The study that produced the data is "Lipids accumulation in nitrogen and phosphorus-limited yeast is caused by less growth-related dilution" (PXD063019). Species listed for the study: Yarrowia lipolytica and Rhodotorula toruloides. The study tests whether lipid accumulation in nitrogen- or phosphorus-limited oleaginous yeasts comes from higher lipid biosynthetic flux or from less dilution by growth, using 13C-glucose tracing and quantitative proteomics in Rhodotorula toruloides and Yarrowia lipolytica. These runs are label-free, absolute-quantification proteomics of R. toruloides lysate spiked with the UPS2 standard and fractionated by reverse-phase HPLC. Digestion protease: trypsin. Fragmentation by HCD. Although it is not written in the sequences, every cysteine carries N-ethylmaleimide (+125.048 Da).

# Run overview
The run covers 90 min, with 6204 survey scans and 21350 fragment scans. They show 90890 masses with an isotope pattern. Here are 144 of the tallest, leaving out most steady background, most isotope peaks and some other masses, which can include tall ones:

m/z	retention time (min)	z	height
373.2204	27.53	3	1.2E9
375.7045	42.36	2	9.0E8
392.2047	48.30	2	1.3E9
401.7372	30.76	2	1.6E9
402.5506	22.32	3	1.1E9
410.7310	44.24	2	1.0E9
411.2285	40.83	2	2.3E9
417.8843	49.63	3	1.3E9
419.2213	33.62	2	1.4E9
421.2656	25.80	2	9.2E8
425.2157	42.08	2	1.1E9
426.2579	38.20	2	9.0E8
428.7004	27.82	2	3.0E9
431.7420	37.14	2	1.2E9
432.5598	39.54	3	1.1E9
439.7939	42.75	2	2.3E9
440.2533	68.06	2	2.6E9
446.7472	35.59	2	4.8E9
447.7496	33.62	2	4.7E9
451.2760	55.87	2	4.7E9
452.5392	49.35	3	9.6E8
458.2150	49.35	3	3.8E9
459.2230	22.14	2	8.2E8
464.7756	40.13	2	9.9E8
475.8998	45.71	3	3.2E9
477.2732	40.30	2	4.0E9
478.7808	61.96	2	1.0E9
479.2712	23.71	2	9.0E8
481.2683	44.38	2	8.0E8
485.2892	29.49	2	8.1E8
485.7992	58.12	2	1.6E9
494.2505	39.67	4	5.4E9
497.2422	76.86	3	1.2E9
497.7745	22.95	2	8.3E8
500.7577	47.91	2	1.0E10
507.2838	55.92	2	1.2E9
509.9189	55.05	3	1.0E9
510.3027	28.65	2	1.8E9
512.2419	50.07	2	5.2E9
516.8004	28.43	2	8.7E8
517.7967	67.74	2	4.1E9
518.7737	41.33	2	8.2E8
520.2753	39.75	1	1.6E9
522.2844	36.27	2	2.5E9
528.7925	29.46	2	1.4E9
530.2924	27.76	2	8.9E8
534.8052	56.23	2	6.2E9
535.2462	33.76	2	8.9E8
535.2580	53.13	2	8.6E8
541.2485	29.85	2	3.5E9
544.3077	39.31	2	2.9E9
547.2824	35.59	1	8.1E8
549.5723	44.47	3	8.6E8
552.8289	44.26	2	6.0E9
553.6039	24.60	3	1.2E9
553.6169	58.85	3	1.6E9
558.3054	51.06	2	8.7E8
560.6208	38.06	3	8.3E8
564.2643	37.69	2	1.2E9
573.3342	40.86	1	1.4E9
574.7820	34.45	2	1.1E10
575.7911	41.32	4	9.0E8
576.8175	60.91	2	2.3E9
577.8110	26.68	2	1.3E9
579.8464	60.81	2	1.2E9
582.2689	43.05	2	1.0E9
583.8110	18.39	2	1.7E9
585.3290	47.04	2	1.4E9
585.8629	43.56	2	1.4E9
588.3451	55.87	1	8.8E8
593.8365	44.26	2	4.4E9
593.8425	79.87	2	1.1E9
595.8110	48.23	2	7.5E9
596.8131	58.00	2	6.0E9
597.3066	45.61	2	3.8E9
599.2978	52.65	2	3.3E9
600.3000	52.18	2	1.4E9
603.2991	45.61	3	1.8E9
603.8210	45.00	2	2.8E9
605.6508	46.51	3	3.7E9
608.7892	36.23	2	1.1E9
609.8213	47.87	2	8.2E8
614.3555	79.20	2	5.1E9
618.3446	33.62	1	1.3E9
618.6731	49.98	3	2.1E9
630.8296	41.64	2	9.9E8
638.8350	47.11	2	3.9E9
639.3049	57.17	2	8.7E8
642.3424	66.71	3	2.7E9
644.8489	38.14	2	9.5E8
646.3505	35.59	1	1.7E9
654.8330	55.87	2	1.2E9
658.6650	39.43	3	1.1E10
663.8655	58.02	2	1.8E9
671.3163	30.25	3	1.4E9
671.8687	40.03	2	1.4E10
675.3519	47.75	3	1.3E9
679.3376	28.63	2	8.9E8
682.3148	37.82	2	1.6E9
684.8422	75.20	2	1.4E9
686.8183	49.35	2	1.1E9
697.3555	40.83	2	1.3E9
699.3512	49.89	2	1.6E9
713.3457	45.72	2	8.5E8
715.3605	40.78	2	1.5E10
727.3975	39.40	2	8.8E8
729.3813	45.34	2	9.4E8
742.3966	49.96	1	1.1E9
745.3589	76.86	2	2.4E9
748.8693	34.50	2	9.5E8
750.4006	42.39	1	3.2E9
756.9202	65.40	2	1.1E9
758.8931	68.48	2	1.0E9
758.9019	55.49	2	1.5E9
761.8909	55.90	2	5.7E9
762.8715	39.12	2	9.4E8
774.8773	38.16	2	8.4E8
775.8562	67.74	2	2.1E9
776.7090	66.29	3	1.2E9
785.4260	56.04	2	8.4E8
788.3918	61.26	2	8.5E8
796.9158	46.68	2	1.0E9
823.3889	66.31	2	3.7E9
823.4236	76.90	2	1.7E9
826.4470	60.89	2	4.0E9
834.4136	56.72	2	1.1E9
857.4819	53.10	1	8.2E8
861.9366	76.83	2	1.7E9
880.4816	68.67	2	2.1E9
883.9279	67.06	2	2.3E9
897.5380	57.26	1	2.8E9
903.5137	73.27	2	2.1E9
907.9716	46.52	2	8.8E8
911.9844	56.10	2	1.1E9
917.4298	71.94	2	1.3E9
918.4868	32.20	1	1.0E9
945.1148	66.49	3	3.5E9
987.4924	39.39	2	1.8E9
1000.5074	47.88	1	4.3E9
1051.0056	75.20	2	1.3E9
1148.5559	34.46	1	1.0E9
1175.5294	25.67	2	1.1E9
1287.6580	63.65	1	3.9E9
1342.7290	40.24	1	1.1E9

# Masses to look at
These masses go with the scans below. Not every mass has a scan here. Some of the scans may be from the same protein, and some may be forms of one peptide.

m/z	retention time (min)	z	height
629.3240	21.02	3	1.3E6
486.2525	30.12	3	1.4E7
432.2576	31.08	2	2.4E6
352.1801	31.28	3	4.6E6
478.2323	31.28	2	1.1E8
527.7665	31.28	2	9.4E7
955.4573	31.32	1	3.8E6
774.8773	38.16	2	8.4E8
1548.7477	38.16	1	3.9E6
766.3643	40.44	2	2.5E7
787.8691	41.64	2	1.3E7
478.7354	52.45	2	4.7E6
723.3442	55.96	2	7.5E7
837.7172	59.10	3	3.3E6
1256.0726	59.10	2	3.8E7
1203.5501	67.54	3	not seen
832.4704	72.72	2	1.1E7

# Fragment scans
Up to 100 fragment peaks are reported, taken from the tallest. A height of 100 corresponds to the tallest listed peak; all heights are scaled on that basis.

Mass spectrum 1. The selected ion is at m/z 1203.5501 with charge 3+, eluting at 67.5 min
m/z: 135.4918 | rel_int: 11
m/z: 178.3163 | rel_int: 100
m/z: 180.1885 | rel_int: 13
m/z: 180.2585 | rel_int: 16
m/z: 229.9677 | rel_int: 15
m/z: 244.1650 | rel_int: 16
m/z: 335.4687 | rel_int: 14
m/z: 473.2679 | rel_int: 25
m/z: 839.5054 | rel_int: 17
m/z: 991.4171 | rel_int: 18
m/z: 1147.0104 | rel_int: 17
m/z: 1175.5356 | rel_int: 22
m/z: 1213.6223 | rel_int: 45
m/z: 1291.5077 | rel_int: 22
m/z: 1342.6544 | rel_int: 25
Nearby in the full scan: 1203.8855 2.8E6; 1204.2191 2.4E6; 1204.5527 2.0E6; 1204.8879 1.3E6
Potential peptides:
1) GRPDSGEYEALSQSMSGSGGVDVEGGEMGPVLTQPK: 0.60
Source protein: RHTO0S29e00144g1_1 (RHTO0S_29e00144g, A0A061BI43), if the peptide is right
Peak identities:
m/z 244.1650: y2+
m/z 473.2679: y4+
m/z 839.5054: y8+
m/z 991.4171: b9+
m/z 1175.5356: b11+
m/z 1213.6223: y12+
m/z 1342.6544: y13+

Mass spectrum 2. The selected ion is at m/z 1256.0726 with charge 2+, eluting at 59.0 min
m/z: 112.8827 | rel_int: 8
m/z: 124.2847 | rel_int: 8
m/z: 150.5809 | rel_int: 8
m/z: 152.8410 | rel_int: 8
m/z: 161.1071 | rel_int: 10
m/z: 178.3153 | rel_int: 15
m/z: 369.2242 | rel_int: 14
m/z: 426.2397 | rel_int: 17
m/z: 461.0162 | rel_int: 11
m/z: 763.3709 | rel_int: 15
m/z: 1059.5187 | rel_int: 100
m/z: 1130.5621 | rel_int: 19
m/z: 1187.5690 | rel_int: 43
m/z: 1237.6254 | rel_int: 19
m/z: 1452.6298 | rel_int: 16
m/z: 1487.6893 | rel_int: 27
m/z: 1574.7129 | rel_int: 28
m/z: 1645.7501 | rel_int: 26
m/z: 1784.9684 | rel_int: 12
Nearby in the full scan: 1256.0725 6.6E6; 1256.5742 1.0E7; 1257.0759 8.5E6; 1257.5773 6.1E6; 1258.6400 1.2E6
Potential peptides:
1) FAGGNSFGGAASGGWGAPAQSSYGPPR: 0.90
Source protein: RNA helicase (FGENESH: predicted gene_2.381, A0A0K3CDW2)
Peak identities:
m/z 369.2242: y3+
m/z 426.2397: y4+
m/z 763.3709: y7+
m/z 1059.5187: y10+
m/z 1130.5621: y11+
m/z 1187.5690: y12+
m/z 1452.6298: b17+
m/z 1487.6893: y15+
m/z 1574.7129: y16+
m/z 1645.7501: y17+

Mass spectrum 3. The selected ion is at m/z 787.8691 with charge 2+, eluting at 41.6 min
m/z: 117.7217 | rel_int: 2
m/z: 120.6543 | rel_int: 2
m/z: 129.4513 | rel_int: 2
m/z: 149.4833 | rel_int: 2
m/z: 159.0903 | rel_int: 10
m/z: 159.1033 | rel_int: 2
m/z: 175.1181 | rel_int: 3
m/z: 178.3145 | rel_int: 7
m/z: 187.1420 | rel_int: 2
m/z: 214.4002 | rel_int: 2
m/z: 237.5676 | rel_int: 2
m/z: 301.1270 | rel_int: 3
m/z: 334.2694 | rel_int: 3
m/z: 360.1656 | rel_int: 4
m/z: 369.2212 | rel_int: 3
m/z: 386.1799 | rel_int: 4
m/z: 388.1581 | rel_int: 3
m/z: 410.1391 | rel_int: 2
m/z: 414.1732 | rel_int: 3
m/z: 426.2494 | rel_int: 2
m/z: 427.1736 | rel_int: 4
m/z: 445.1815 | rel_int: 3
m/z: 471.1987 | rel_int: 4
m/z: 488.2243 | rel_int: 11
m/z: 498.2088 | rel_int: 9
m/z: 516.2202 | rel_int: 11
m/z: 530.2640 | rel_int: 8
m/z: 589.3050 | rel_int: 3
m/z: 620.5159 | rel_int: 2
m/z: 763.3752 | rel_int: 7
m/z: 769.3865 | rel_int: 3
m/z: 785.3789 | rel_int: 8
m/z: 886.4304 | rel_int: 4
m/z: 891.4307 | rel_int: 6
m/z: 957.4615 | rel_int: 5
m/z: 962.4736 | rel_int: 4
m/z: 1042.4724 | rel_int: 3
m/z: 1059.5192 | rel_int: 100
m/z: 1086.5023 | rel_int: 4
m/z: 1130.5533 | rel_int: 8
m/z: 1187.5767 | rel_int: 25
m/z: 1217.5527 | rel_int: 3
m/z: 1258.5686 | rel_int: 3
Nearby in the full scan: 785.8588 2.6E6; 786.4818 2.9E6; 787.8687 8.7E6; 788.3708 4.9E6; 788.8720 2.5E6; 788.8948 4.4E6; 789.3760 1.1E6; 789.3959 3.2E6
Compared with scan 2, this peptide measures about 936.41 Da lighter. The peaks in common include that scan's y3+, y4+, y7+, y10+, y11+ and y12+. Shifted by that mass: that scan's b17+ to 516.2202 (b6+ here).
Potential peptides:
1) SGGWGAPAQSSYGPPR: 0.99
Source protein: RNA helicase (FGENESH: predicted gene_2.381, A0A0K3CDW2)
Peak identities:
m/z 159.0903: imm. W
m/z 175.1181: y1+
m/z 301.1270: internal GGW
m/z 360.1656: a4+
m/z 369.2212: y3+
m/z 388.1581: b4+
m/z 426.2494: y4+
m/z 427.1736: b5-H2O+
m/z 445.1815: b5+
m/z 488.2243: a6+
m/z 498.2088: b6-H2O+
m/z 516.2202: b6+
m/z 530.2640: y10++
m/z 589.3050: y5+
m/z 763.3752: y7+
m/z 891.4307: y8+
m/z 962.4736: y9+
m/z 1059.5192: y10+
m/z 1130.5533: y11+
m/z 1187.5767: y12+

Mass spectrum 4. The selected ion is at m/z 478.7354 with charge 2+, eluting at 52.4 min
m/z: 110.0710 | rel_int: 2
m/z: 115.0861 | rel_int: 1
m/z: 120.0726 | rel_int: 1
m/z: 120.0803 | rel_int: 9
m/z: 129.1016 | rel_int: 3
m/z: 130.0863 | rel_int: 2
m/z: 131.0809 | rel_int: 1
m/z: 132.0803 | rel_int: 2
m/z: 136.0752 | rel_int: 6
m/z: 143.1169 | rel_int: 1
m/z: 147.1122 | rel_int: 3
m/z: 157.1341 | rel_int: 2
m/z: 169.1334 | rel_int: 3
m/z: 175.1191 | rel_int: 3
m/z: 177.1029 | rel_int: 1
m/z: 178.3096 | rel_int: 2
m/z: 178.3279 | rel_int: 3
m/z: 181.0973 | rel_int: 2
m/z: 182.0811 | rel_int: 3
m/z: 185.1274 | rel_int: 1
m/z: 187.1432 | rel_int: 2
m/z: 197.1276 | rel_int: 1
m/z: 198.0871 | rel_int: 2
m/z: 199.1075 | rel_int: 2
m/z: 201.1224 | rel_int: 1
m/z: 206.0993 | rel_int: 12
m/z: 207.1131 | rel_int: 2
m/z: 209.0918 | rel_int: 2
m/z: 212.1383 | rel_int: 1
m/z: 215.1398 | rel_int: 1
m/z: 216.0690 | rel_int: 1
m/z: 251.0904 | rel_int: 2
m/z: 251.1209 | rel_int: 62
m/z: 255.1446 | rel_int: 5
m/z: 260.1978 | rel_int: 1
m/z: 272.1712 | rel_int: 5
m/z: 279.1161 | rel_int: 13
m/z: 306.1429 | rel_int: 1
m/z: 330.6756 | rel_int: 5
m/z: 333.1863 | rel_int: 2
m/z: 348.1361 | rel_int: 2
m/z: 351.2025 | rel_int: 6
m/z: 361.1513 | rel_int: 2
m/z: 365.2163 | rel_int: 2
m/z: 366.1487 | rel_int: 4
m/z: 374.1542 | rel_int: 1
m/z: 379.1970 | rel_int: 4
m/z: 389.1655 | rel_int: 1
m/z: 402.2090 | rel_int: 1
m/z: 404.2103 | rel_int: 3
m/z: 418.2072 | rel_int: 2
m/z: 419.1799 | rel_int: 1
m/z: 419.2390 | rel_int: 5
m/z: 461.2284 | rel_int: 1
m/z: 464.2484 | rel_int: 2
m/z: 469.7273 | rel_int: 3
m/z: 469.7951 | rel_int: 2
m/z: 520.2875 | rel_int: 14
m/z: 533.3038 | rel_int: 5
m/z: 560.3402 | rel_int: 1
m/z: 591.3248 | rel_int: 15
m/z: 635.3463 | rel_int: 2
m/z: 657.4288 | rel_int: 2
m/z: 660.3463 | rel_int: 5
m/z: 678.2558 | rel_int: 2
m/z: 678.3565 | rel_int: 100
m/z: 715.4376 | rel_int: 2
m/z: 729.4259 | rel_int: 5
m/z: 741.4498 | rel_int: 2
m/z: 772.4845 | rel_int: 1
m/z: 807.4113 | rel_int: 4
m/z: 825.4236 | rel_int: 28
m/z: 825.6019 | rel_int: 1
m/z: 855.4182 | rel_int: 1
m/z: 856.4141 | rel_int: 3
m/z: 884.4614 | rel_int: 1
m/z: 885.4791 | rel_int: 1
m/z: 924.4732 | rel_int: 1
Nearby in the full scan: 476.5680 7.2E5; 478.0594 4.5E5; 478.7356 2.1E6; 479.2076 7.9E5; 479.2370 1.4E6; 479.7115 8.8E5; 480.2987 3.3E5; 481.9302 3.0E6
Potential peptides:
1) MFSATFPR: 0.99
Source protein: RNA helicase (FGENESH: predicted gene_2.381, A0A0K3CDW2)
Peak identities:
m/z 120.0803: imm. F
m/z 175.1191: y1+
m/z 251.1209: a2+
m/z 255.1446: y2-NH3+
m/z 272.1712: y2+
m/z 279.1161: b2+
m/z 306.1429: internal FSA
m/z 330.6756: y6-H2O++
m/z 348.1361: b3-H2O+
m/z 366.1487: b3+
m/z 402.2090: y3-NH3+
m/z 404.2103: y7-H2O++
m/z 419.2390: y3+
m/z 469.7273: prec-H2O++
m/z 520.2875: y4+
m/z 591.3248: y5+
m/z 660.3463: y6-H2O+
m/z 678.3565: y6+
m/z 807.4113: y7-H2O+
m/z 825.4236: y7+

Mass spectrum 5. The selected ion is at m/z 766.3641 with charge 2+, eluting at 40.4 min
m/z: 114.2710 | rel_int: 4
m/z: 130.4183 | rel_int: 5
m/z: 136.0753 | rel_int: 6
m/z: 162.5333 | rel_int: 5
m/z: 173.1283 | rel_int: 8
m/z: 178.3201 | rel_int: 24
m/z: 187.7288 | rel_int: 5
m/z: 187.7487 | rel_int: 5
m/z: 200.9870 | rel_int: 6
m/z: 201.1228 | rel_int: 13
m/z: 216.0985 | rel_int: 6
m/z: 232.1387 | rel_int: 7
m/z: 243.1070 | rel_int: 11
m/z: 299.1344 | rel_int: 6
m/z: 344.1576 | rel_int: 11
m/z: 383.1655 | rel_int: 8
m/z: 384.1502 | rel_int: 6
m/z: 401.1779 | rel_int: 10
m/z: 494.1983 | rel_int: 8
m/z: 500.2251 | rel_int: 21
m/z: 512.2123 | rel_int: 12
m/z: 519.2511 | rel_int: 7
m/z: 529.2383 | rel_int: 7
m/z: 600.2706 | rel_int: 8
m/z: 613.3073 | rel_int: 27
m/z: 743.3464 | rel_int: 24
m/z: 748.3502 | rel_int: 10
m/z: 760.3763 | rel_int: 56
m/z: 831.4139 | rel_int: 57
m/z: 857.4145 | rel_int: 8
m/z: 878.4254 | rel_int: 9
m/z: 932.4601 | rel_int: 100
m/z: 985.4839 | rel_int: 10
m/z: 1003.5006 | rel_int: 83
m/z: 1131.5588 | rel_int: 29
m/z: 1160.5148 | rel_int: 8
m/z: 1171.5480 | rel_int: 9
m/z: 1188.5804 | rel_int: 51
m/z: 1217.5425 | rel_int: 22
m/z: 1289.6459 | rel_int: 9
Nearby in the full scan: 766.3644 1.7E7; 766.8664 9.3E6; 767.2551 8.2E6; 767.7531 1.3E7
Potential peptides:
1) AGNTGQATAFIN(-nh3)GGNR: 0.35
2) AGNTGQATAFINGGN(-nh3)R: 0.35
These differ only in where the modification sits.
Source protein: RNA helicase (FGENESH: predicted gene_2.381, A0A0K3CDW2), if the peptide is right
Peak identities (top candidate):
m/z 216.0985: internal NT
m/z 243.1070: b3+
m/z 344.1576: b4+
m/z 383.1655: b5-H2O+
m/z 384.1502: b5-NH3+
m/z 401.1779: b5+
m/z 500.2251: y5+
m/z 512.2123: b6-NH3+
m/z 529.2383: b6+
m/z 600.2706: b7+
m/z 613.3073: y6+
m/z 743.3464: y7-NH3+
m/z 760.3763: y7+
m/z 831.4139: y8+
m/z 932.4601: y9+
m/z 985.4839: y10-H2O+
m/z 1003.5006: y10+
m/z 1131.5588: y11+
m/z 1171.5480: y12-NH3+
m/z 1188.5804: y12+

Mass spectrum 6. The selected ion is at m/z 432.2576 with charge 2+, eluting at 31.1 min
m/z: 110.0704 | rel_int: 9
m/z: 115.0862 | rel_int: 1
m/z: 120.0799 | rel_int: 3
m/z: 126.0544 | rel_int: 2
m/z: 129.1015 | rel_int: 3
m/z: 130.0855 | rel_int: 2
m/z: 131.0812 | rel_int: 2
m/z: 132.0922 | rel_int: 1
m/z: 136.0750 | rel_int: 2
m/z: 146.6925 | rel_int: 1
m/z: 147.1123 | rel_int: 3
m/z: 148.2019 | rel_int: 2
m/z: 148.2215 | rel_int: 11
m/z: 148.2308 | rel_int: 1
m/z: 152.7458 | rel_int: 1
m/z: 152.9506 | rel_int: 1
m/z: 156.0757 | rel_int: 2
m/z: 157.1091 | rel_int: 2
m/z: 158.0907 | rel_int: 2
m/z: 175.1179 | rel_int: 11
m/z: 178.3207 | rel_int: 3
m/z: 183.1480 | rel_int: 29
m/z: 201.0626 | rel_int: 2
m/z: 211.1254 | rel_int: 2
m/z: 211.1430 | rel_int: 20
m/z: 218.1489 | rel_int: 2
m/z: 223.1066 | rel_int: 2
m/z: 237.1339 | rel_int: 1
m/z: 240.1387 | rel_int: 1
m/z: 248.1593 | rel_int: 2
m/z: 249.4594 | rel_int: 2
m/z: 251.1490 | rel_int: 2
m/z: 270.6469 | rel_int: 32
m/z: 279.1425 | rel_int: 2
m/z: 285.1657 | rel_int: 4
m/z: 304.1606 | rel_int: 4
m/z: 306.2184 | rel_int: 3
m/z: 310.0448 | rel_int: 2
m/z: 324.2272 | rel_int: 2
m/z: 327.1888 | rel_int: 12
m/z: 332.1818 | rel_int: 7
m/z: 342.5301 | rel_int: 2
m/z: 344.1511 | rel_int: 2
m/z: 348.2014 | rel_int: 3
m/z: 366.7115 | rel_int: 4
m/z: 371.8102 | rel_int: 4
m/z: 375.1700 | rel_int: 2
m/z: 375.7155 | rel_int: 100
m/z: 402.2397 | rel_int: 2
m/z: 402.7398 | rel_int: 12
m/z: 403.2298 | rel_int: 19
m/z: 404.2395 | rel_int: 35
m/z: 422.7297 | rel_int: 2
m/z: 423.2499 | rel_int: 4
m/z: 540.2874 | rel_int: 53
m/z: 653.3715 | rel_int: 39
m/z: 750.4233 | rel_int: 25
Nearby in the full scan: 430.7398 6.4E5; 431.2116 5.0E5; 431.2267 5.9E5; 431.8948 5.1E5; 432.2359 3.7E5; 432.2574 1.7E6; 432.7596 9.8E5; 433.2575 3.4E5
Potential peptides:
1) LPIHVER: 0.95
Source protein: BY PROTMAP: gi|472581993|gb|EMS19701.1| putative regulator of cell polarity [Rhodosporidium toruloides NP11] gi|647395042|emb|CDR36278.1| RHTO0S01e18140g1_1 [Rhodosporidium toruloides] (FGENESH: predicted gene_1.819, A0A0K3C7X9)
Peak identities:
m/z 110.0704: imm. H
m/z 157.1091: y1-H2O+
m/z 158.0907: y1-NH3+
m/z 175.1179: y1+
m/z 183.1480: a2+
m/z 211.1430: b2+
m/z 237.1339: internal HV
m/z 251.1490: internal IH
m/z 270.6469: y4++
m/z 304.1606: y2+
m/z 306.2184: b3-H2O+
m/z 324.2272: b3+
m/z 327.1888: y5++
m/z 348.2014: internal PIH
m/z 366.7115: y6-H2O++
m/z 375.7155: y6++
m/z 403.2298: y3+
m/z 423.2499: prec-H2O++
m/z 540.2874: y4+
m/z 653.3715: y5+
m/z 750.4233: y6+

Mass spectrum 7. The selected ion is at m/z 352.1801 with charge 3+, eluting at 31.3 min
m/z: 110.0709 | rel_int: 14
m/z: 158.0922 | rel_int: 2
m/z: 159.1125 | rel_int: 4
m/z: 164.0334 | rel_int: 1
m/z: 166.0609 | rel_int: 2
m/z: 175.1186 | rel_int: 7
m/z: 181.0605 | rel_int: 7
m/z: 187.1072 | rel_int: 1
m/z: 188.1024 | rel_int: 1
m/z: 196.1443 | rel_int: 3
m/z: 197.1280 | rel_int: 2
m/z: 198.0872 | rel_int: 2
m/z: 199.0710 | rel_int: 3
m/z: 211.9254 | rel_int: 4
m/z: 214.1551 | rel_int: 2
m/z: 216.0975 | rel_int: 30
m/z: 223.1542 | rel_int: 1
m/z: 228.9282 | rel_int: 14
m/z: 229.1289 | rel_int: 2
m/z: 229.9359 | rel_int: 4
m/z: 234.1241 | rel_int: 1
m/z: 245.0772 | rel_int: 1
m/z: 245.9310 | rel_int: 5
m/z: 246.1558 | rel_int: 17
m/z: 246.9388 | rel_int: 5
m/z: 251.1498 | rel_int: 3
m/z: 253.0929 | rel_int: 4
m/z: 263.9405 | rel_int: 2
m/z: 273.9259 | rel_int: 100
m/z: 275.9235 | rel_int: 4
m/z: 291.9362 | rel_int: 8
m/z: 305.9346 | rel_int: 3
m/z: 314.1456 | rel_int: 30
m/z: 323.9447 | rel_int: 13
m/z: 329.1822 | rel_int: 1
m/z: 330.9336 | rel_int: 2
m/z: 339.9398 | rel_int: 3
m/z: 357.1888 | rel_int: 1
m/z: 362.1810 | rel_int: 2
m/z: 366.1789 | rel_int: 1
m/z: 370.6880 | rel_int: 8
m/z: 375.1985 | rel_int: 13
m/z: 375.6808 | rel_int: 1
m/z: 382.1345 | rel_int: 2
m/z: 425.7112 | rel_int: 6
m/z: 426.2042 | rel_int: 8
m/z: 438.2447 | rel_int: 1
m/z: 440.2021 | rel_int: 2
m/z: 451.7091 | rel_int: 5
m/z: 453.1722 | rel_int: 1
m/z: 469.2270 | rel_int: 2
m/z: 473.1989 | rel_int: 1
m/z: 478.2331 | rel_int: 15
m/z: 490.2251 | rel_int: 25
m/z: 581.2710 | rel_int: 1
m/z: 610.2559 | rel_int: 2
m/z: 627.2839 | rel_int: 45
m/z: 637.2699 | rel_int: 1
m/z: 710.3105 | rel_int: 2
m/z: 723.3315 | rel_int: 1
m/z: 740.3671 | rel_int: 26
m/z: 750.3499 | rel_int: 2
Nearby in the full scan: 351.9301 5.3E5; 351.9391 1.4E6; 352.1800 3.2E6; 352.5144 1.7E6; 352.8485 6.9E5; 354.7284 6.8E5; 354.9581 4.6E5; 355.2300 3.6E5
Potential peptides:
1) VSQIHDEAR: 0.99
Source protein: RNA helicase (FGENESH: predicted gene_2.381, A0A0K3CDW2)
Peak identities:
m/z 110.0709: imm. H
m/z 158.0922: y1-NH3+
m/z 159.1125: a2+
m/z 175.1186: y1+
m/z 187.1072: b2+
m/z 188.1024: y3++
m/z 198.0872: internal SQ-H2O
m/z 216.0975: internal SQ
m/z 223.1542: internal IH-CO
m/z 229.1289: y2-NH3+
m/z 245.0772: internal DE
m/z 246.1558: y2+
m/z 251.1498: internal IH
m/z 253.0929: internal HD
m/z 314.1456: y5++
m/z 329.1822: internal SQI
m/z 357.1888: y3-H2O+
m/z 366.1789: internal IHD
m/z 370.6880: y6++
m/z 375.1985: y3+
m/z 382.1345: internal HDE
m/z 425.7112: y7-H2O++
m/z 426.2042: y7-NH3++
m/z 453.1722: internal HDEA
m/z 469.2270: y8-H2O++
m/z 473.1989: y4-NH3+
m/z 478.2331: y8++
m/z 490.2251: y4+
m/z 610.2559: y5-NH3+
m/z 627.2839: y5+
m/z 740.3671: y6+

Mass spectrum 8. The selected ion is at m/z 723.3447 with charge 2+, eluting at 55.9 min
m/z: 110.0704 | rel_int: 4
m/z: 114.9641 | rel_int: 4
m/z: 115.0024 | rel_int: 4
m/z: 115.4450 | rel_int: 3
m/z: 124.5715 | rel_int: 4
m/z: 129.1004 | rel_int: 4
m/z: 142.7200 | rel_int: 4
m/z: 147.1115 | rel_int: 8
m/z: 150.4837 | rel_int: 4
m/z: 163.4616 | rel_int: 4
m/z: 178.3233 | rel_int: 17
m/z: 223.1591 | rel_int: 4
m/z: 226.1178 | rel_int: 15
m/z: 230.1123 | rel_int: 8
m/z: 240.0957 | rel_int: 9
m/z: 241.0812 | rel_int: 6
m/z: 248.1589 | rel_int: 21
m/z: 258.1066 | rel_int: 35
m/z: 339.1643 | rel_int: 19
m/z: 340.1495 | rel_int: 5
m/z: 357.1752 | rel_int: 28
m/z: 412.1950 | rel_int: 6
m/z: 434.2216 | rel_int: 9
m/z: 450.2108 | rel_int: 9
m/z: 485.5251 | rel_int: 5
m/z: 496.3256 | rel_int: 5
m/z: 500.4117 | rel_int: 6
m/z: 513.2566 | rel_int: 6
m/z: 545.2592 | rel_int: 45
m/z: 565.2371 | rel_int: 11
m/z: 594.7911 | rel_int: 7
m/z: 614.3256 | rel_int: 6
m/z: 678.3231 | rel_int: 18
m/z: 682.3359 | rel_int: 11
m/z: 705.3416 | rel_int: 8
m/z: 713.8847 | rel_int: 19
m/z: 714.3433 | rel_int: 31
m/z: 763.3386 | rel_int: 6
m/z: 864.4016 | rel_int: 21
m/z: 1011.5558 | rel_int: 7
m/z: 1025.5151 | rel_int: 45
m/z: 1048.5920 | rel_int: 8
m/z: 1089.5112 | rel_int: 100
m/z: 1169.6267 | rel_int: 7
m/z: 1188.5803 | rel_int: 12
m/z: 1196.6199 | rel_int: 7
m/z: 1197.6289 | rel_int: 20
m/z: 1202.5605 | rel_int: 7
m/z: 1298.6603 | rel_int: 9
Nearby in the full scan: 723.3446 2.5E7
Potential peptides:
1) QEVPQWLDAM(ox)GR: 0.99
Source protein: RNA helicase (FGENESH: predicted gene_2.381, A0A0K3CDW2)
Peak identities:
m/z 226.1178: internal PQ
m/z 230.1123: a2+
m/z 240.0957: b2-H2O+
m/z 241.0812: b2-NH3+
m/z 258.1066: b2+
m/z 339.1643: b3-H2O+
m/z 340.1495: b3-NH3+
m/z 357.1752: b3+
m/z 412.1950: internal PQW
m/z 450.2108: y4+
m/z 513.2566: y9-CH4SO++
m/z 545.2592: y9++
m/z 565.2371: y5+
m/z 594.7911: y10++
m/z 614.3256: y6-CH4SO+
m/z 678.3231: y6+
m/z 714.3433: prec-H2O++
m/z 864.4016: y7+
m/z 1025.5151: y9-CH4SO+
m/z 1089.5112: y9+
m/z 1188.5803: y10+

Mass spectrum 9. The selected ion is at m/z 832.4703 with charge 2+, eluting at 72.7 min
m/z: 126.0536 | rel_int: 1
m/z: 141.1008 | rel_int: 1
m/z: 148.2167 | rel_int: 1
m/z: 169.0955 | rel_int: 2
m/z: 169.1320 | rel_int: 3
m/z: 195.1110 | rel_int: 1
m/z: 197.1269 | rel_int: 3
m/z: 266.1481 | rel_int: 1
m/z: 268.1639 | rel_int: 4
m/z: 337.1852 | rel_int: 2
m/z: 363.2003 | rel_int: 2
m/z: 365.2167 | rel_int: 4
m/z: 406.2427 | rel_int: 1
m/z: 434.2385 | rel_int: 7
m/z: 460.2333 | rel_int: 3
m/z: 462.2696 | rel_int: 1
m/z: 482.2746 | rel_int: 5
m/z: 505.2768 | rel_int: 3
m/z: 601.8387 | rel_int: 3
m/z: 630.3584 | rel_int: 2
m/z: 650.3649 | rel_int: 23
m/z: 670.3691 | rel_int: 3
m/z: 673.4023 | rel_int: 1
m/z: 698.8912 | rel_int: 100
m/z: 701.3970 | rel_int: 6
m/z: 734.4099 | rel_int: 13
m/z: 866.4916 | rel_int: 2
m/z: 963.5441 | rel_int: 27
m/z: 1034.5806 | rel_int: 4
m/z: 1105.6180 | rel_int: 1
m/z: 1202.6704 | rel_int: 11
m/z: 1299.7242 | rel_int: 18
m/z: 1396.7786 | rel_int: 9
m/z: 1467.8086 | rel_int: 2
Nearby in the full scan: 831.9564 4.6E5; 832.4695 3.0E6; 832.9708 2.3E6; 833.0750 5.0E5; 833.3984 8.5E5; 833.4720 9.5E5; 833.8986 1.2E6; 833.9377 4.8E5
Potential peptides:
1) PVAPPPAAPPVPIPGMR: 0.99
Source protein: BY PROTMAP: gi|472581993|gb|EMS19701.1| putative regulator of cell polarity [Rhodosporidium toruloides NP11] gi|647395042|emb|CDR36278.1| RHTO0S01e18140g1_1 [Rhodosporidium toruloides] (FGENESH: predicted gene_1.819, A0A0K3C7X9)
Peak identities:
m/z 141.1008: internal AP-CO
m/z 169.0955: internal AP
m/z 169.1320: a2+
m/z 195.1110: internal PP
m/z 197.1269: b2+
m/z 266.1481: internal APP
m/z 268.1639: b3+
m/z 337.1852: internal PPAA
m/z 363.2003: internal APPP
m/z 365.2167: b4+
m/z 434.2385: internal PPPAA
m/z 460.2333: y4+
m/z 462.2696: b5+
m/z 482.2746: y9++
m/z 601.8387: y12++
m/z 630.3584: b7+
m/z 650.3649: y13++
m/z 670.3691: y6+
m/z 673.4023: a8+
m/z 698.8912: y14++
m/z 701.3970: b8+
m/z 734.4099: y15++
m/z 866.4916: y8+
m/z 963.5441: y9+
m/z 1034.5806: y10+
m/z 1105.6180: y11+
m/z 1202.6704: y12+
m/z 1299.7242: y13+
m/z 1396.7786: y14+
m/z 1467.8086: y15+

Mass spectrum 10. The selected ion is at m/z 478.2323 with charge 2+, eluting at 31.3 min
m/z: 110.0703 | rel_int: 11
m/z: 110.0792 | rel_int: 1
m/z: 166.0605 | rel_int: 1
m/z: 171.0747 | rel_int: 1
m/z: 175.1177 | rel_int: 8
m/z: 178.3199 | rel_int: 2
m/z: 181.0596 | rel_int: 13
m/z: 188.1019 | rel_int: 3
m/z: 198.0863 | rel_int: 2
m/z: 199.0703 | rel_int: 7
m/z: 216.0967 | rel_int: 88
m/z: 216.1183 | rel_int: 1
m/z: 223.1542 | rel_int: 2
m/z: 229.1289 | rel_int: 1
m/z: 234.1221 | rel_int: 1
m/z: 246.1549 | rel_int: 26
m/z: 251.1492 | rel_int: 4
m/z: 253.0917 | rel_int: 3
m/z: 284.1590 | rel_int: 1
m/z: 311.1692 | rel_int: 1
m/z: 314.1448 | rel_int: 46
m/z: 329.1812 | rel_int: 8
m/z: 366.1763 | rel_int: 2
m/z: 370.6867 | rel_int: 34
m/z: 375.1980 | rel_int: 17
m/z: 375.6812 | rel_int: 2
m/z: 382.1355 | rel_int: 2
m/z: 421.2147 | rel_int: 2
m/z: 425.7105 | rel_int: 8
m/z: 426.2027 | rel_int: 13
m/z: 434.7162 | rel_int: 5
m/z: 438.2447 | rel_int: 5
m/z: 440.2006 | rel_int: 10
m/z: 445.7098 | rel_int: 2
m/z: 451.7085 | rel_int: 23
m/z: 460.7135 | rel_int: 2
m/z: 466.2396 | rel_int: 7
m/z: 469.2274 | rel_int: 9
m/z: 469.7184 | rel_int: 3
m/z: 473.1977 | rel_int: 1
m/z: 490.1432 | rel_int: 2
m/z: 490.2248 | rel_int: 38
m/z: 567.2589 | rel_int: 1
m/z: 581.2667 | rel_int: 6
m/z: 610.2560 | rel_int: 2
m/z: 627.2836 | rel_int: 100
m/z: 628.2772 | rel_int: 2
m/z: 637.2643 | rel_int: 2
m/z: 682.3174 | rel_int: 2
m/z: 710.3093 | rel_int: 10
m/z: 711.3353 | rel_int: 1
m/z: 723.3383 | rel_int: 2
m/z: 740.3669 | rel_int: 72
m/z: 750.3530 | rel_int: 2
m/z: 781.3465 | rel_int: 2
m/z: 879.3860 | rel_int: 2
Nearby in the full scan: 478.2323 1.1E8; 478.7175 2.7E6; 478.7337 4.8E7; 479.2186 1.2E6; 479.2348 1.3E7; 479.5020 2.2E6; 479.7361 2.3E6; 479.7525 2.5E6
Relative to scan 7, this peptide measures about 99.07 Da lighter. The two peak together, so the shorter may have broken off the longer in the ion source. The peaks in common include scan 7's y1+, y2+, y3+, y4+, y5+, y5++, y6+ and y6++.
Potential peptides:
1) SQIHDEAR: 0.99
Source protein: RNA helicase (FGENESH: predicted gene_2.381, A0A0K3CDW2)
Peak identities:
m/z 110.0703: imm. H
m/z 175.1177: y1+
m/z 188.1019: a2+
m/z 198.0863: b2-H2O+
m/z 199.0703: b2-NH3+
m/z 216.0967: b2+
m/z 223.1542: internal IH-CO
m/z 229.1289: y2-NH3+
m/z 246.1549: y2+
m/z 251.1492: internal IH
m/z 253.0917: internal HD
m/z 311.1692: b3-H2O+
m/z 314.1448: y5++
m/z 329.1812: b3+
m/z 366.1763: internal IHD
m/z 370.6867: y6++
m/z 375.1980: y3+
m/z 382.1355: internal HDE
m/z 425.7105: y7-H2O++
m/z 426.2027: y7-NH3++
m/z 434.7162: y7++
m/z 438.2447: a4+
m/z 466.2396: b4+
m/z 469.2274: prec-H2O++
m/z 469.7184: prec-NH3++
m/z 473.1977: y4-NH3+
m/z 490.2248: y4+
m/z 581.2667: b5+
m/z 610.2560: y5-NH3+
m/z 627.2836: y5+
m/z 682.3174: a6+
m/z 710.3093: b6+
m/z 723.3383: y6-NH3+
m/z 740.3669: y6+
m/z 781.3465: b7+

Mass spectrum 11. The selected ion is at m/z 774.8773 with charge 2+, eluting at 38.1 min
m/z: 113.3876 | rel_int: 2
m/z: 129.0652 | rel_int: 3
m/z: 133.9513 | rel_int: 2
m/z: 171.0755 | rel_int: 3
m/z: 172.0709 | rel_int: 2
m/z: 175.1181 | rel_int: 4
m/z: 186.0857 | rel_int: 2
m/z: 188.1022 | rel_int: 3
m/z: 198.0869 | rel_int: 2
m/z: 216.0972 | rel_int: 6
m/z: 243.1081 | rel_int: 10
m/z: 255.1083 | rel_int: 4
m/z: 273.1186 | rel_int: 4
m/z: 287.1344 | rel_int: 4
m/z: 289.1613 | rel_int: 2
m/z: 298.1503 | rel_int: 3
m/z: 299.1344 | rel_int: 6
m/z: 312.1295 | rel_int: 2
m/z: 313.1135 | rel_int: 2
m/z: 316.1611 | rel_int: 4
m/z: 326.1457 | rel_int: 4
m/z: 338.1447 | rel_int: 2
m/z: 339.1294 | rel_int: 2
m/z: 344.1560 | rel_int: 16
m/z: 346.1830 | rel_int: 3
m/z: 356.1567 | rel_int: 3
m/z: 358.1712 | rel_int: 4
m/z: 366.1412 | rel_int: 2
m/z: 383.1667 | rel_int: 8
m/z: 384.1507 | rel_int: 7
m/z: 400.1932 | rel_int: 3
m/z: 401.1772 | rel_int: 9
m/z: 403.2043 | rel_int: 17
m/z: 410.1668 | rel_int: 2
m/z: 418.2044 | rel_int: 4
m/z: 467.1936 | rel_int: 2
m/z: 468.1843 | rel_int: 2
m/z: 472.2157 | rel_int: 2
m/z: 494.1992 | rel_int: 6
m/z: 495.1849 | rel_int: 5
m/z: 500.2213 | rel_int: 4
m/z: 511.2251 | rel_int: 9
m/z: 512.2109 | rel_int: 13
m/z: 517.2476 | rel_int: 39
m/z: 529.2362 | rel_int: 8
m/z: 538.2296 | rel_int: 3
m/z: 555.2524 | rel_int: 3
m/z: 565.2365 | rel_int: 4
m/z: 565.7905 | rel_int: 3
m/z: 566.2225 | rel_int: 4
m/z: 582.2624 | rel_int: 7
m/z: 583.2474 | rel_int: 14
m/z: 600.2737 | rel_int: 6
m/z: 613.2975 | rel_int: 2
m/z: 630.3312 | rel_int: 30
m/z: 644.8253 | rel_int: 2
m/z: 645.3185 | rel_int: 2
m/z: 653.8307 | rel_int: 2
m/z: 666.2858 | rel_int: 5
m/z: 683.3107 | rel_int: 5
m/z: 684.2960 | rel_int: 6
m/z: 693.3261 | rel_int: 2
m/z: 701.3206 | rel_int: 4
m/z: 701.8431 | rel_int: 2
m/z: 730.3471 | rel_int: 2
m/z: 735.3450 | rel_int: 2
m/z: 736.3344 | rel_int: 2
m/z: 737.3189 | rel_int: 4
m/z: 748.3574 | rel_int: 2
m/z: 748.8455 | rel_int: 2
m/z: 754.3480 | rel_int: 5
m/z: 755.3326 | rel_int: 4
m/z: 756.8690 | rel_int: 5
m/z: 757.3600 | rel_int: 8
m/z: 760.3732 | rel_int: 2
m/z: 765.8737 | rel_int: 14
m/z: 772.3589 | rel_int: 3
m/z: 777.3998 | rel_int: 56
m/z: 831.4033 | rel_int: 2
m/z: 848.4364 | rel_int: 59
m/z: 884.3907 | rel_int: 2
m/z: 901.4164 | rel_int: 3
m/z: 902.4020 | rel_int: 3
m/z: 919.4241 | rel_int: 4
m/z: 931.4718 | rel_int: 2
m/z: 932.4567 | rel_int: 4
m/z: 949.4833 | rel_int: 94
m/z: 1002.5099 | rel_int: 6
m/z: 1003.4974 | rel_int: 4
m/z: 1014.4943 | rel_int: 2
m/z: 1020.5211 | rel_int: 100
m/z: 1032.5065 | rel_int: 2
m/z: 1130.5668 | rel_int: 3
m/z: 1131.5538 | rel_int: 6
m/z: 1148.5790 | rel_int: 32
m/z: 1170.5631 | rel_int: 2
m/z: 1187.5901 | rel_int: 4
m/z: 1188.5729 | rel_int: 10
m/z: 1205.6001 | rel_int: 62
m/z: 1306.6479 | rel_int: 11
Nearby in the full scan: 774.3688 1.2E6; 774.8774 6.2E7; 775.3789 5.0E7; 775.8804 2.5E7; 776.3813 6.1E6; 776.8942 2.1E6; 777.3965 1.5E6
Potential peptides:
1) AGNTGQATAFINGGNR: 0.99
Source protein: RNA helicase (FGENESH: predicted gene_2.381, A0A0K3CDW2)
Peak identities:
m/z 129.0652: b2+
m/z 172.0709: internal GN
m/z 175.1181: y1+
m/z 186.0857: internal GQ
m/z 188.1022: internal NT-CO
m/z 198.0869: internal NT-H2O
m/z 216.0972: internal NT
m/z 243.1081: b3+
m/z 255.1083: internal GNT-H2O
m/z 273.1186: internal GNT
m/z 287.1344: internal TGQ
m/z 289.1613: y2+
m/z 316.1611: a4+
m/z 326.1457: b4-H2O+
m/z 344.1560: b4+
m/z 346.1830: y3+
m/z 358.1712: internal TGQA
m/z 383.1667: b5-H2O+
m/z 384.1507: b5-NH3+
m/z 401.1772: b5+
m/z 403.2043: y4+
m/z 500.2213: y5-NH3+
m/z 511.2251: b6-H2O+
m/z 512.2109: b6-NH3+
m/z 517.2476: y5+
m/z 529.2362: b6+
m/z 565.7905: y11-H2O++
m/z 582.2624: b7-H2O+
m/z 583.2474: b7-NH3+
m/z 600.2737: b7+
m/z 630.3312: y6+
m/z 644.8253: y13-H2O++
m/z 645.3185: y13-NH3++
m/z 653.8307: y13++
m/z 683.3107: b8-H2O+
m/z 684.2960: b8-NH3+
m/z 701.3206: b8+
m/z 701.8431: y14-H2O++
m/z 754.3480: b9-H2O+
m/z 755.3326: b9-NH3+
m/z 760.3732: y7-NH3+
m/z 765.8737: prec-H2O++
m/z 772.3589: b9+
m/z 777.3998: y7+
m/z 831.4033: y8-NH3+
m/z 848.4364: y8+
m/z 901.4164: b10-H2O+
m/z 902.4020: b10-NH3+
m/z 919.4241: b10+
m/z 931.4718: y9-H2O+
m/z 932.4567: y9-NH3+
m/z 949.4833: y9+
m/z 1002.5099: y10-H2O+
m/z 1003.4974: y10-NH3+
m/z 1014.4943: b11-H2O+
m/z 1020.5211: y10+
m/z 1032.5065: b11+
m/z 1130.5668: y11-H2O+
m/z 1131.5538: y11-NH3+
m/z 1148.5790: y11+
m/z 1187.5901: y12-H2O+
m/z 1188.5729: y12-NH3+
m/z 1205.6001: y12+
m/z 1306.6479: y13+

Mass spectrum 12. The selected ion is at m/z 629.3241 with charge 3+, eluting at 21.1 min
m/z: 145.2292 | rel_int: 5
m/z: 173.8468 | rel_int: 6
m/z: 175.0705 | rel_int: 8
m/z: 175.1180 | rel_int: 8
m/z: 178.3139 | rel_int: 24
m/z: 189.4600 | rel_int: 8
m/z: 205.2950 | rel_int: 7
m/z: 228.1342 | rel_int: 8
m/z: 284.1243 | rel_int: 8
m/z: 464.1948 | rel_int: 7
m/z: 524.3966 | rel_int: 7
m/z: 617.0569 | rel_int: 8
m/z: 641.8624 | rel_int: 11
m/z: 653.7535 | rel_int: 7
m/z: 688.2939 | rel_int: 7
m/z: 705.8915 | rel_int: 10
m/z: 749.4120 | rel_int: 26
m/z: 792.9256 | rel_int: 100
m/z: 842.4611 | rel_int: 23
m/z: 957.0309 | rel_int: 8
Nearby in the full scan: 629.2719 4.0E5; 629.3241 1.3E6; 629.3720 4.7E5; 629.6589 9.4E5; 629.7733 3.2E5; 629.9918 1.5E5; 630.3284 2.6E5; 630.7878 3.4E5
Potential peptides:
1) DSVSSQASRPESPKPSVK: 0.90
Source protein: BY PROTMAP: gi|472581993|gb|EMS19701.1| putative regulator of cell polarity [Rhodosporidium toruloides NP11] gi|647395042|emb|CDR36278.1| RHTO0S01e18140g1_1 [Rhodosporidium toruloides] (FGENESH: predicted gene_1.819, A0A0K3C7X9)
Peak identities:
m/z 175.0705: a2+
m/z 284.1243: b3-H2O+
m/z 641.8624: y12++
m/z 705.8915: y13++
m/z 749.4120: y14++
m/z 792.9256: y15++
m/z 842.4611: y16++

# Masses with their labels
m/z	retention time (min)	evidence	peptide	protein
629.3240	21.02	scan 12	DSVSSQASRPESPKPSVK	BY PROTMAP: gi|472581993|gb|EMS19701.1| putative regulator of cell polarity [Rhodosporidium toruloides NP11] gi|647395042|emb|CDR36278.1| RHTO0S01e18140g1_1 [Rhodosporidium toruloides] (A0A0K3C7X9)
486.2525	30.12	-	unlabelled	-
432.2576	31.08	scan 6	LPIHVER	BY PROTMAP: gi|472581993|gb|EMS19701.1| putative regulator of cell polarity [Rhodosporidium toruloides NP11] gi|647395042|emb|CDR36278.1| RHTO0S01e18140g1_1 [Rhodosporidium toruloides] (A0A0K3C7X9)
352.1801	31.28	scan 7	VSQIHDEAR	RNA helicase (A0A0K3CDW2)
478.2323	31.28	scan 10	SQIHDEAR	RNA helicase (A0A0K3CDW2)
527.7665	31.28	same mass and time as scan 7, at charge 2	VSQIHDEAR	RNA helicase (A0A0K3CDW2)
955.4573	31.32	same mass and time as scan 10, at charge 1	SQIHDEAR	RNA helicase (A0A0K3CDW2)
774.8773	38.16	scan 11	AGNTGQATAFINGGNR	RNA helicase (A0A0K3CDW2)
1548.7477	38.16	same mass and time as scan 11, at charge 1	AGNTGQATAFINGGNR	RNA helicase (A0A0K3CDW2)
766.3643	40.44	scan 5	AGNTGQATAFIN(-nh3)GGNR (only a guess)	RNA helicase (A0A0K3CDW2), if the peptide is right
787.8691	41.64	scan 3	SGGWGAPAQSSYGPPR	RNA helicase (A0A0K3CDW2)
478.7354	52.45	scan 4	MFSATFPR	RNA helicase (A0A0K3CDW2)
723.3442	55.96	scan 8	QEVPQWLDAM(ox)GR	RNA helicase (A0A0K3CDW2)
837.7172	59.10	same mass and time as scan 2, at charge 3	FAGGNSFGGAASGGWGAPAQSSYGPPR	RNA helicase (A0A0K3CDW2)
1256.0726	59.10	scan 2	FAGGNSFGGAASGGWGAPAQSSYGPPR	RNA helicase (A0A0K3CDW2)
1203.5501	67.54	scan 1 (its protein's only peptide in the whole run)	GRPDSGEYEALSQSMSGSGGVDVEGGEMGPVLTQPK (uncertain)	RHTO0S29e00144g1_1 (A0A061BI43), if the peptide is right (rests on one peptide)
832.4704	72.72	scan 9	PVAPPPAAPPVPIPGMR	BY PROTMAP: gi|472581993|gb|EMS19701.1| putative regulator of cell polarity [Rhodosporidium toruloides NP11] gi|647395042|emb|CDR36278.1| RHTO0S01e18140g1_1 [Rhodosporidium toruloides] (A0A0K3C7X9)

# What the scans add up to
- Scans 2, 3, 4, 7, 8, 10 and 11: 7 peptides of RNA helicase (FGENESH: predicted gene_2.381, A0A0K3CDW2). These scans cover residues 273-281, 374-381, 529-544, 559-570 and 606-632 of its 659 residues. Scan 5 may belong here too.
- Scans 6, 9 and 12: 3 peptides of BY PROTMAP: gi|472581993|gb|EMS19701.1| putative regulator of cell polarity [Rhodosporidium toruloides NP11] gi|647395042|emb|CDR36278.1| RHTO0S01e18140g1_1 [Rhodosporidium toruloides] (FGENESH: predicted gene_1.819, A0A0K3C7X9). These scans cover residues 638-655, 745-751 and 788-804 of its 1088 residues.